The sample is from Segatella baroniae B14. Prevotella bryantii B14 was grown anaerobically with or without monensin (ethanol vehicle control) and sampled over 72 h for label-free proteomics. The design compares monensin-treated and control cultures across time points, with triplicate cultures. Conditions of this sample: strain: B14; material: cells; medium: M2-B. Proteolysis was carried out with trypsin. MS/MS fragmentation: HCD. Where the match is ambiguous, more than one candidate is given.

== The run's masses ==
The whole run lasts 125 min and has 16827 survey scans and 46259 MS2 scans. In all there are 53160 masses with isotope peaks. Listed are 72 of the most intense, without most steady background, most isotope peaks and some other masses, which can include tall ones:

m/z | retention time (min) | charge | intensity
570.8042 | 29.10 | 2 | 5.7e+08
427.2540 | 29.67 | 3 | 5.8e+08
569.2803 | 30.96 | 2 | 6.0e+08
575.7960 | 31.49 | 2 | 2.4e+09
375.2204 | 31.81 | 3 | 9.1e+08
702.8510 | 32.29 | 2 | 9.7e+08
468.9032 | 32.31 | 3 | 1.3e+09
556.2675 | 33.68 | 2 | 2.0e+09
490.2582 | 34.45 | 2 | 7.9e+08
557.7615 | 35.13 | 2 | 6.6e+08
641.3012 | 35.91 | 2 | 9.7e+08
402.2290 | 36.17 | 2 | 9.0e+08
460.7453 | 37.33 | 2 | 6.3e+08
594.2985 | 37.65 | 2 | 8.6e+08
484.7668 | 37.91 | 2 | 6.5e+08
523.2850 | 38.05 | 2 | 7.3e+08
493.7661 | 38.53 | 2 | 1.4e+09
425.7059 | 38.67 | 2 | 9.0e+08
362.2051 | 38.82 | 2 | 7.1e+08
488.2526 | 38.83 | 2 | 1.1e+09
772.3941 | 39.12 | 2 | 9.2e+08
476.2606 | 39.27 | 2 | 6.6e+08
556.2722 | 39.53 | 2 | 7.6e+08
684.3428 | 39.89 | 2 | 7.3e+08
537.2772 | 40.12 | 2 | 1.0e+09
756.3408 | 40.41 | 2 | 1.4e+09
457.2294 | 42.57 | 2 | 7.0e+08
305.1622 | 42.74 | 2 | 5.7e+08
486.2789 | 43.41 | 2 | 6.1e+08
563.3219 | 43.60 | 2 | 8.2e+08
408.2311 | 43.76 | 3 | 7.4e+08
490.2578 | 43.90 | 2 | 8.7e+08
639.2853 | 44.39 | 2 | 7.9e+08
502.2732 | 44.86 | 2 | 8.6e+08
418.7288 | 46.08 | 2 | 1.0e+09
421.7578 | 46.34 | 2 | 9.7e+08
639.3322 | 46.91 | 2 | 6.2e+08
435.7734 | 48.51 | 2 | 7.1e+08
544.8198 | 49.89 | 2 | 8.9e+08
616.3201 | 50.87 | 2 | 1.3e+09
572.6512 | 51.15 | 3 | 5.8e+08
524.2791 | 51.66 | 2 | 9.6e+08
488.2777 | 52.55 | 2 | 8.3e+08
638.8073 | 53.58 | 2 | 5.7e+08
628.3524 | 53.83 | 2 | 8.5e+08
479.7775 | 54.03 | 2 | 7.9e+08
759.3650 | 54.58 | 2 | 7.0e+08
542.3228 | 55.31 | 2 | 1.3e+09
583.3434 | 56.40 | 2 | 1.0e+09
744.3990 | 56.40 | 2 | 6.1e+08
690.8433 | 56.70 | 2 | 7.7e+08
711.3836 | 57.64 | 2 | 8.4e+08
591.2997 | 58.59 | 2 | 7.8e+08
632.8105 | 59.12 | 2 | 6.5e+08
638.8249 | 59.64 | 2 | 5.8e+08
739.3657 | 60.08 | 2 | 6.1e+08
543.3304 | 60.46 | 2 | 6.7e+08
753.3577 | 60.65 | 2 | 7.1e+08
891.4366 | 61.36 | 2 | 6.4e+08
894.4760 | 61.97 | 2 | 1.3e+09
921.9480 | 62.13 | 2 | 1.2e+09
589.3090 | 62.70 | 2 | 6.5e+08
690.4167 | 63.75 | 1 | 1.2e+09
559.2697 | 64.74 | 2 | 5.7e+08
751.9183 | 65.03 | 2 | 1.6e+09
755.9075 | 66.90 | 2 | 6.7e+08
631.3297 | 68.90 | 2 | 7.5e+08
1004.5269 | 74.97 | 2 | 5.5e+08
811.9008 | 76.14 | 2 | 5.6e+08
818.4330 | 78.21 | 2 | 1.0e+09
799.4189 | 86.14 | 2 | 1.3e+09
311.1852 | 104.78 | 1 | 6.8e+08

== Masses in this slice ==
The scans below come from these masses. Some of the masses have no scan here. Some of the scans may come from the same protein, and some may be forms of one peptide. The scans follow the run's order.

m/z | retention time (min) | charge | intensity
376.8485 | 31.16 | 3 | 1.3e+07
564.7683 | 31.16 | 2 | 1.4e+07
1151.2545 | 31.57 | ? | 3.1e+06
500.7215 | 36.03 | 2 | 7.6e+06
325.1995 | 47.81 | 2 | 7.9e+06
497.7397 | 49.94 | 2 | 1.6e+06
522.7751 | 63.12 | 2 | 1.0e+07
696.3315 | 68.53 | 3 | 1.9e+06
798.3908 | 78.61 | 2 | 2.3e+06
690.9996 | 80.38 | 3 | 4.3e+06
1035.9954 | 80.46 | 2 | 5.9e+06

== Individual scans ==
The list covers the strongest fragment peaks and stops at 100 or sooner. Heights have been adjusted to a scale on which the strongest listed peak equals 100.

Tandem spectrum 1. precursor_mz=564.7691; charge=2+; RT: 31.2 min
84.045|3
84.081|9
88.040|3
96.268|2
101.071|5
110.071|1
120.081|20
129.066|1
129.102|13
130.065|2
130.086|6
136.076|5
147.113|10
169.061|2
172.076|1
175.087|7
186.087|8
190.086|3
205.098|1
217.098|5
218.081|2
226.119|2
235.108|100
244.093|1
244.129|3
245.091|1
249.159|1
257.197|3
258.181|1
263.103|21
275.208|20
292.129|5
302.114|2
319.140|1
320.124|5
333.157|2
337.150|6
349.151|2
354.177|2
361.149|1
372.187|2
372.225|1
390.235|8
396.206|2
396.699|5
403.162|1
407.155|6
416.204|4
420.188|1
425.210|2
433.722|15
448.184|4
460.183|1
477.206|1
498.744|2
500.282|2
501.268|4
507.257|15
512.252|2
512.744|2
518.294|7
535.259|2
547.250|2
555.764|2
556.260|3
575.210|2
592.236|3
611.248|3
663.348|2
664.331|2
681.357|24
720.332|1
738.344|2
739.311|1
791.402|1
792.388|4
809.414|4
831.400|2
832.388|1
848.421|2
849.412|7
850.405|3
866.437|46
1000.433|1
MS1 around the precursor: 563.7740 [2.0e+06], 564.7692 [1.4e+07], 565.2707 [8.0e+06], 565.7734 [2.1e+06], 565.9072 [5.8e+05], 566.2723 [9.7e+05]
Peak annotations: 235.108 = a2, 866.437 = y7, 681.357 = y5, 263.103 = b2, 120.081 = immonium F, 275.208 = y2, 507.257 = y8++, 433.722 = y7++, 129.102 = y1-H2O, 147.113 = y1, 84.081 = immonium K-NH3, 186.087 = internal GQ, 390.235 = y3, 849.412 = y7-NH3, 518.294 = y4, 407.155 = internal YQD, 130.086 = y1-NH3, 101.071 = immonium Q, 292.129 = a3, 396.699 = y6-NH3++, 320.124 = b3, 136.076 = immonium Y, 809.414 = y6, 501.268 = y4-NH3, 792.388 = y6-NH3, 448.184 = b4, 244.129 = internal DK, 257.197 = y2-H2O, 556.260 = prec-NH3++, 84.045 = immonium Q-NH3, 88.040 = a1, 611.248 = b5, 396.206 = y6-H2O++, 349.151 = internal GQY, 500.282 = y4-H2O, 848.421 = y7-H2O, 333.157 = internal FGQ, 555.764 = prec-H2O++, 498.744 = y8-NH3++, 302.114 = b3-H2O, 663.348 = y5-H2O, 664.331 = y5-NH3, 372.187 = internal QDK, 425.210 = y7-NH3++, 205.098 = internal FG, 739.311 = b6, 372.225 = y3-H2O, 791.402 = y6-H2O, 244.093 = internal QD, 477.206 = internal GQYQ, 245.091 = b2-H2O, 258.181 = y2-NH3, 420.188 = a4
Possible peptides:
#1 DFGQYQDKK | confident
Protein: Dipeptidyl-peptidase (PBR_0035, D8DXK2, Segatella baroniae)

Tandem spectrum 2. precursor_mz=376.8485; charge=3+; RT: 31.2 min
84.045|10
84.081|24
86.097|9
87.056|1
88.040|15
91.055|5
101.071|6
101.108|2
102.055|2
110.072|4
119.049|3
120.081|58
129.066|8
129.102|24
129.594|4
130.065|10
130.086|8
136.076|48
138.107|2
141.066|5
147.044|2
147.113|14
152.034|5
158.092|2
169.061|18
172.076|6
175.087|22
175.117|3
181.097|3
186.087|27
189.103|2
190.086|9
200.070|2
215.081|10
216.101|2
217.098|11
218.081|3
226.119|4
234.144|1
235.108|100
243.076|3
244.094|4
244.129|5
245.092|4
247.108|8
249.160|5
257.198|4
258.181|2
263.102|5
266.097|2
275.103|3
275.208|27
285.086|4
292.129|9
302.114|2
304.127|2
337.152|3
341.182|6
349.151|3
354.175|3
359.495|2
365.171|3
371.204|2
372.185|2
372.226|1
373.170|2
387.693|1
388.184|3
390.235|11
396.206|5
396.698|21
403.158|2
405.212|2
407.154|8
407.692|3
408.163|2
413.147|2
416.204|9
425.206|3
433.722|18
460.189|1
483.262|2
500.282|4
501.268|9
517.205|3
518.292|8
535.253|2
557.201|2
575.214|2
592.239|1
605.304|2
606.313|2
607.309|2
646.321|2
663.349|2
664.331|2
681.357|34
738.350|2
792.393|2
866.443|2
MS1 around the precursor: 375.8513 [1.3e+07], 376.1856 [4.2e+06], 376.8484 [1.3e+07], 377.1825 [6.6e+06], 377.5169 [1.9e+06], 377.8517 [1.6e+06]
Same neutral mass as scan 1, in a different charge state and at about the same time. Recurring here: that scan's b2, y1, y2, y3, y4, y5, y7 and y7++.
Peak annotations: 235.108 = a2, 120.081 = immonium F, 136.076 = immonium Y, 681.357 = y5, 186.087 = internal GQ, 275.208 = y2, 84.081 = immonium K-NH3, 129.102 = y1-H2O, 396.698 = y6-NH3++, 433.722 = y7++, 88.040 = a1, 147.113 = y1, 390.235 = y3, 84.045 = immonium Q-NH3, 501.268 = y4-NH3, 292.129 = a3, 130.086 = y1-NH3, 518.292 = y4, 407.154 = internal YQD, 101.071 = immonium Q, 341.182 = y5++, 263.102 = b2, 244.129 = internal DK, 396.206 = y6-H2O++, 500.282 = y4-H2O, 257.198 = y2-H2O, 129.594 = y2-NH3++, 244.094 = internal QD, 245.092 = b2-H2O, 349.151 = internal GQY, 425.206 = y7-NH3++, 663.349 = y5-H2O, 138.107 = y2++, 664.331 = y5-NH3, 535.253 = internal YQDK, 866.443 = y7, 158.092 = internal GQ-CO, 258.181 = y2-NH3, 405.212 = y6++, 792.393 = y6-NH3, 101.108 = immonium K, 302.114 = b3-H2O, 372.185 = internal QDK, 372.226 = y3-H2O
Possible peptides:
#1 DFGQYQDKK | confident
Protein: Dipeptidyl-peptidase (PBR_0035, D8DXK2, Segatella baroniae)

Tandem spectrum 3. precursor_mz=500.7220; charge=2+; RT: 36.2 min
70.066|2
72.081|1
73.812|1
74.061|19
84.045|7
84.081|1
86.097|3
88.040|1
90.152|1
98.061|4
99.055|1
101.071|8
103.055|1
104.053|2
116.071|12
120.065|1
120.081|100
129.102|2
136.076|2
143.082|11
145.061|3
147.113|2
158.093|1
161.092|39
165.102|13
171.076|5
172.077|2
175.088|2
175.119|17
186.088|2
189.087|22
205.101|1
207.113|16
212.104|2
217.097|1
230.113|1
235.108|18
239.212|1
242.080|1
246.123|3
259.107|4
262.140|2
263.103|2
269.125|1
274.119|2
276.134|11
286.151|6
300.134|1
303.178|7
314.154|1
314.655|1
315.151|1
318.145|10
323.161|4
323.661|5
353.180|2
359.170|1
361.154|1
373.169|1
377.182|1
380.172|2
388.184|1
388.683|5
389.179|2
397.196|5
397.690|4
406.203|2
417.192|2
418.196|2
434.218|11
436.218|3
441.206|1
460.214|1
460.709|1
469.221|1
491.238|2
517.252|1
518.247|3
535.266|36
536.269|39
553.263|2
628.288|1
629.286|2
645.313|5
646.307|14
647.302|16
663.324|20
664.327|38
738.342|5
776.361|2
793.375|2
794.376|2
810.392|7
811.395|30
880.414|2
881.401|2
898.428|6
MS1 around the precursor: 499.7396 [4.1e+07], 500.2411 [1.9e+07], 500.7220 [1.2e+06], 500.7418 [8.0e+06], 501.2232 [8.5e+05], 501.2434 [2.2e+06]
Peak annotations: none
Possible peptides: no reliable match

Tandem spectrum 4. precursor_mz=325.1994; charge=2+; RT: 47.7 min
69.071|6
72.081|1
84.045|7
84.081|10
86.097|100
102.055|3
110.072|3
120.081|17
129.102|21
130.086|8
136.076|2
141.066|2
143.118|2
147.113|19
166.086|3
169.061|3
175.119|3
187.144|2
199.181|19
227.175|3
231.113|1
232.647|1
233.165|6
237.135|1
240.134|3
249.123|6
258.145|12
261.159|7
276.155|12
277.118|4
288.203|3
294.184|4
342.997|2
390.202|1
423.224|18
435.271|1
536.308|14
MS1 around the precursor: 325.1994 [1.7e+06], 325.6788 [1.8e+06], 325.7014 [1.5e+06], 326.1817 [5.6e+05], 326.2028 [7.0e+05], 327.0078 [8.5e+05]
Peak annotations: none
Possible peptides: no confident match

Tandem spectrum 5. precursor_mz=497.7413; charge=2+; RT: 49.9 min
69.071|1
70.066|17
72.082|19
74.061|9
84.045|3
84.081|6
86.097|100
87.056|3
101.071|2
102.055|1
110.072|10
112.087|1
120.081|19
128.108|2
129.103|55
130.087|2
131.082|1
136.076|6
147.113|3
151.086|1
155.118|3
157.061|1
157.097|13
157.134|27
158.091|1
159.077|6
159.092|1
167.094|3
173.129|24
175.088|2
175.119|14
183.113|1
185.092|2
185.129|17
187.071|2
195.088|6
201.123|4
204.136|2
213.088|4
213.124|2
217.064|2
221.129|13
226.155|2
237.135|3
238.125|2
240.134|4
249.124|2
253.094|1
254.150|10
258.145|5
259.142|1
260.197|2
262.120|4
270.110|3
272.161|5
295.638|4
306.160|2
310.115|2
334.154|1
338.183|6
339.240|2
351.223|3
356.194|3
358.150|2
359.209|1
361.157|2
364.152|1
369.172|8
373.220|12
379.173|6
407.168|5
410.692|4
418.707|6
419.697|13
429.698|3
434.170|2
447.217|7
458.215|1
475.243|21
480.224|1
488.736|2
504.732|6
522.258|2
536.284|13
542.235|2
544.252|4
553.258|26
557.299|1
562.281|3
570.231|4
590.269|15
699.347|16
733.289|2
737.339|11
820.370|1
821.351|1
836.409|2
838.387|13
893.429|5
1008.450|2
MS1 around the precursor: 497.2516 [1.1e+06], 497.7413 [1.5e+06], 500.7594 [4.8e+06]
Peak annotations: 475.243 = y3, 120.081 = immonium F, 590.269 = y4, 175.119 = y1, 419.697 = y6++, 838.387 = y6, 737.339 = y5, 74.061 = immonium T, 369.172 = y5++, 410.692 = b6++, 295.638 = y4++, 87.056 = immonium N, 112.087 = immonium R-NH3, 821.351 = y6-NH3, 458.215 = y3-NH3, 158.091 = y1-NH3, 820.370 = b6, 159.092 = immonium W
Possible peptides:
#1 RTFDNWR | tentative
Protein: Putative transcriptional regulator (PBR_2214, D8DWY6, Segatella baroniae), if the peptide is right

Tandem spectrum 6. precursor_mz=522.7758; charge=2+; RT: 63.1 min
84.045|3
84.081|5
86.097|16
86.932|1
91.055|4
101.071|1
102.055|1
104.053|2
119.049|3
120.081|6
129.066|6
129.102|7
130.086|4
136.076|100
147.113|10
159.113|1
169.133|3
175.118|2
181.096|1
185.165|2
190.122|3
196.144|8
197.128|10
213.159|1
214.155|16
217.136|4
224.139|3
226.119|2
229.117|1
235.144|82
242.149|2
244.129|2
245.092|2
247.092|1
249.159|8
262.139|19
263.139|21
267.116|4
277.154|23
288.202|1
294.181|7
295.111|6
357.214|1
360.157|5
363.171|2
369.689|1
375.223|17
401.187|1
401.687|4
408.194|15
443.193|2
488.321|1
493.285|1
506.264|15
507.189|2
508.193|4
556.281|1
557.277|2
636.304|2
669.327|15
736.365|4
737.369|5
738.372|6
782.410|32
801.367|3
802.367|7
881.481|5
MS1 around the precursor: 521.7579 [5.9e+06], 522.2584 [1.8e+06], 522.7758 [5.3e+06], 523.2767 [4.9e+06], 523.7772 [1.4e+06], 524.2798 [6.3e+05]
Peak annotations: 136.076 = immonium Y, 235.144 = a2, 782.410 = y6, 277.154 = internal LY, 263.139 = b2, 262.139 = y2, 375.223 = y3, 86.097 = immonium L/I, 669.327 = y5, 506.264 = y4, 408.194 = internal LYM, 147.113 = y1, 249.159 = internal LY-CO, 129.102 = y1-H2O, 295.111 = internal YM, 84.081 = immonium K-NH3, 881.481 = y7, 360.157 = internal MID, 130.086 = y1-NH3, 267.116 = internal YM-CO, 104.053 = immonium M, 244.129 = y2-H2O, 185.165 = internal VL-CO, 213.159 = internal VL, 229.117 = internal ID, 357.214 = y3-H2O
Possible peptides:
#1 YVLYMIDK | confident
Protein: Dipeptidyl-peptidase (PBR_0035, D8DXK2, Segatella baroniae)

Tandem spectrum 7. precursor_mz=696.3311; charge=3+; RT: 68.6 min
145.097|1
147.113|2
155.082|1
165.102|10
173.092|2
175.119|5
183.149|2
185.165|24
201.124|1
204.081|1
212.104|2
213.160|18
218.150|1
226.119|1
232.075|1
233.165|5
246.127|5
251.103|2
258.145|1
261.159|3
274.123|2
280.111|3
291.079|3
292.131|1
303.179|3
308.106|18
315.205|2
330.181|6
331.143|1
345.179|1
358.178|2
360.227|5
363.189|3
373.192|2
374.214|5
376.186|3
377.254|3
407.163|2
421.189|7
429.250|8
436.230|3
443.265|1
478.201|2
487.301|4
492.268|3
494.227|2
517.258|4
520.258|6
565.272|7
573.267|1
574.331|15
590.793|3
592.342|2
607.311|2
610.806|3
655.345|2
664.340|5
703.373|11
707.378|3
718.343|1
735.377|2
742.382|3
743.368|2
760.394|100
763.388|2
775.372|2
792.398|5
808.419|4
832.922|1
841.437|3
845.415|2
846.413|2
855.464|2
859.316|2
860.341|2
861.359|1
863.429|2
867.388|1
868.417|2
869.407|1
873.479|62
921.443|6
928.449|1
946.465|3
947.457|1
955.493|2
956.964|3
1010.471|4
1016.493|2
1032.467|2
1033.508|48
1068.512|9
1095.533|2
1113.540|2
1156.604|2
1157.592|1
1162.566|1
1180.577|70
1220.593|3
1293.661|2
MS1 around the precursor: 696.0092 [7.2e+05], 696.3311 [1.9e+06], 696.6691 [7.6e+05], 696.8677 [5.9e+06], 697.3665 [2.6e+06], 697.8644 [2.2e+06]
Peak annotations: 233.165 = a2, 1010.471 = y8, 946.465 = y8-CH4SO, 610.806 = y10++, 261.159 = b2, 376.186 = b3, 1220.593 = y10, 363.189 = y3, 863.429 = y7, 607.311 = y5, 147.113 = y1, 494.227 = y4, 735.377 = y6, 1156.604 = y10-CH4SO, 358.178 = b3-H2O, 845.415 = y7-H2O, 173.092 = y3-H2O++, 258.145 = y2-H2O, 345.179 = y3-H2O, 718.343 = y6-NH3, 867.388 = b7
Possible peptides:
#1 IFDYQAEPIM(+15.99)QQLMSEK | fairly confident
Protein: Dipeptidyl-peptidase (PBR_0035, D8DXK2, Segatella baroniae)
Probable co-eluting peptide: VIFC(+57.02)IGESLAQR, 2+, precursor 696.87. Ions: 175.119 = y1, 213.160 = b2, 303.179 = y2, 360.227 = b3, 374.214 = y3, 487.301 = y4, 520.258 = b4, 574.331 = y5, 703.373 = y6, 760.394 = y7, 873.479 = y8, 1033.508 = y9, 1180.577 = y10, 1293.661 = y11

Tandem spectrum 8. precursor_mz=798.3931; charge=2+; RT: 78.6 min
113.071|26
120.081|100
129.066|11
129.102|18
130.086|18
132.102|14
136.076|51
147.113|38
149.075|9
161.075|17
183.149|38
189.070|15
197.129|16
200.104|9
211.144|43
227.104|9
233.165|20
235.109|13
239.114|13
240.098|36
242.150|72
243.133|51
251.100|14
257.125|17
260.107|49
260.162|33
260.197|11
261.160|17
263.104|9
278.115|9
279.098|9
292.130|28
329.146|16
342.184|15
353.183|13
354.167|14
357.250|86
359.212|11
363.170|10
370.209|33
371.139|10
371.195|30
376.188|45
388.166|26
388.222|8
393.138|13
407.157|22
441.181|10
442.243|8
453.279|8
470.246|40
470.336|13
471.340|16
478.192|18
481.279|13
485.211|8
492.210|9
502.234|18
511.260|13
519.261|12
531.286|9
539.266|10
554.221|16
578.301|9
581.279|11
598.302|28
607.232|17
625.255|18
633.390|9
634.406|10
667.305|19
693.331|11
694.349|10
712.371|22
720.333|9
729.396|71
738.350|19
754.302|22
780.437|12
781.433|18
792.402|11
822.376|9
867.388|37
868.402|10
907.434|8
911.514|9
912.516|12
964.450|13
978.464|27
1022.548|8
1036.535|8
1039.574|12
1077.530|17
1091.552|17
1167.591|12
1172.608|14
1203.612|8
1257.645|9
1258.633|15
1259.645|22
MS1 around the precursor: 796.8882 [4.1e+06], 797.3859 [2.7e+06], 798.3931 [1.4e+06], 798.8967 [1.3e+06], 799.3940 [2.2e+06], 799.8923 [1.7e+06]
Compared with scan 7, this peptide measures about 491.20 Da lighter. Recurring here: scan 7's b2, b3 and b7. Shifted by that mass: scan 7's y8 to 519.261 (y4 here), y10 to 729.396 (y6 here).
Peak annotations: 120.081 = immonium F, 242.150 = y2-H2O, 729.396 = y6, 136.076 = immonium Y, 243.133 = y2-NH3, 376.188 = b3, 470.246 = internal PIMQ, 867.388 = b7, 260.162 = y2, 370.209 = y3-H2O, 371.195 = y3-NH3, 598.302 = internal PIMQQ, 388.166 = internal MQQ, 407.157 = internal DYQ, 712.371 = y6-NH3, 233.165 = a2, 667.305 = b5, 738.350 = b6, 502.234 = y4-NH3, 478.192 = internal DYQA, 1077.530 = b9, 261.160 = b2, 329.146 = internal QAE, 342.184 = internal PIM, 132.102 = y1, 964.450 = b8, 519.261 = y4, 492.210 = internal YQAE, 720.333 = b6-H2O, 388.222 = y3
Possible peptides:
#1 IFDYQAEPIMQQL | confident
Protein: Dipeptidyl-peptidase (PBR_0035, D8DXK2, Segatella baroniae)

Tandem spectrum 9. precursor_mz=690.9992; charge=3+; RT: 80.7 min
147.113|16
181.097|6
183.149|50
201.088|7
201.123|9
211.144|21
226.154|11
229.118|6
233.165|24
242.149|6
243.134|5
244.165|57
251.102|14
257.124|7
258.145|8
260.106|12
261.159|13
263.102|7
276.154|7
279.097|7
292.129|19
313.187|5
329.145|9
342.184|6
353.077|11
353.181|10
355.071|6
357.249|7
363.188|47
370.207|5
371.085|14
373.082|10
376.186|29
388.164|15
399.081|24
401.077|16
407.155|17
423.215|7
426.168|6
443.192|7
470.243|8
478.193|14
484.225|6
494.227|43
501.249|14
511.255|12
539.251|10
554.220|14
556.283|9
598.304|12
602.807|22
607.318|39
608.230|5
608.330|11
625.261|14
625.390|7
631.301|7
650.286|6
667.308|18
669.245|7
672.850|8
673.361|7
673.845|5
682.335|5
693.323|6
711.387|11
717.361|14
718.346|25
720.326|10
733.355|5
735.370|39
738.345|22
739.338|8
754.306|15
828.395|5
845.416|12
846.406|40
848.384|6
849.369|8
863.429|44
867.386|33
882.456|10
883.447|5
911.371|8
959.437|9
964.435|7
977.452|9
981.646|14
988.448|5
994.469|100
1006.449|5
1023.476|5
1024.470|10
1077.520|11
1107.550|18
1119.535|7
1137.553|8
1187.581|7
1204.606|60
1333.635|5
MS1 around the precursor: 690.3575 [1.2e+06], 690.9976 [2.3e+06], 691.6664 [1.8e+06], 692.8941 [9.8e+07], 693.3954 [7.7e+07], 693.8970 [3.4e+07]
Relative to scan 7, this peptide measures about 16.00 Da lighter. Recurring here: scan 7's b2, b3, b7, y1, y3, y4, y6 and y7. Shifted by that mass, divided by the ion's charge: scan 7's y8 to 994.469, y10 to 1204.606, y10++ to 602.807.
Peak annotations: 994.469 = y8, 1204.606 = y10, 183.149 = internal PI-CO, 363.188 = y3, 863.429 = y7, 494.227 = y4, 846.406 = y7-NH3, 735.370 = y6, 867.386 = b7, 376.186 = b3, 718.346 = y6-NH3, 233.165 = a2, 738.345 = b6, 602.807 = y10++, 211.144 = internal PI, 292.129 = internal YQ, 1107.550 = y9, 667.308 = b5, 407.155 = internal DYQ, 147.113 = y1, 388.164 = internal MQQ, 478.193 = internal DYQA, 717.361 = y6-H2O, 251.102 = internal DY-CO, 501.249 = internal IMQQ, 261.159 = b2, 598.304 = internal PIMQQ, 511.255 = a4, 260.106 = internal MQ, 845.416 = y7-H2O, 711.387 = internal PIMQQL, 1077.520 = b9, 539.251 = b4, 329.145 = internal QAE, 258.145 = y2-H2O, 470.243 = internal PIMQ, 279.097 = internal DY, 276.154 = y2, 964.435 = b8, 201.088 = internal AE, 263.102 = internal FD, 257.124 = internal QQ, 423.215 = y7-H2O++, 1187.581 = y10-NH3, 242.149 = internal QL, 650.286 = b5-NH3, 426.168 = internal FDY, 342.184 = internal PIM, 370.207 = internal QQL
Possible peptides:
#1 IFDYQAEPIMQQLMSEK | confident
Protein: Dipeptidyl-peptidase (PBR_0035, D8DXK2, Segatella baroniae)

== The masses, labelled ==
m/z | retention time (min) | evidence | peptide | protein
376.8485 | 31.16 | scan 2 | DFGQYQDKK | Dipeptidyl-peptidase (D8DXK2)
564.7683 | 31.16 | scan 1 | DFGQYQDKK | Dipeptidyl-peptidase (D8DXK2)
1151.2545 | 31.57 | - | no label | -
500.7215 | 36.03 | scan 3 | no label | -
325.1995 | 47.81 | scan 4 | no label | -
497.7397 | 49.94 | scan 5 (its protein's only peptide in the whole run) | RTFDNWR (only a guess) | Putative transcriptional regulator (D8DWY6), if the peptide is right (rests on one peptide)
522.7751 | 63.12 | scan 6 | YVLYMIDK | Dipeptidyl-peptidase (D8DXK2)
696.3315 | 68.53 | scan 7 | IFDYQAEPIM(+15.99)QQLMSEK | Dipeptidyl-peptidase (D8DXK2)
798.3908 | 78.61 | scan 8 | IFDYQAEPIMQQL | Dipeptidyl-peptidase (D8DXK2)
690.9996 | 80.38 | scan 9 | IFDYQAEPIMQQLMSEK | Dipeptidyl-peptidase (D8DXK2)
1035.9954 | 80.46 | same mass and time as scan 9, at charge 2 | IFDYQAEPIMQQLMSEK | Dipeptidyl-peptidase (D8DXK2)

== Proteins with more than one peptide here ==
- Scans 1, 2, 6, 7, 8 and 9: 4 peptides of Dipeptidyl-peptidase (PBR_0035, D8DXK2, Segatella baroniae). These scans cover residues 603-628 and 690-697 of its 711 residues.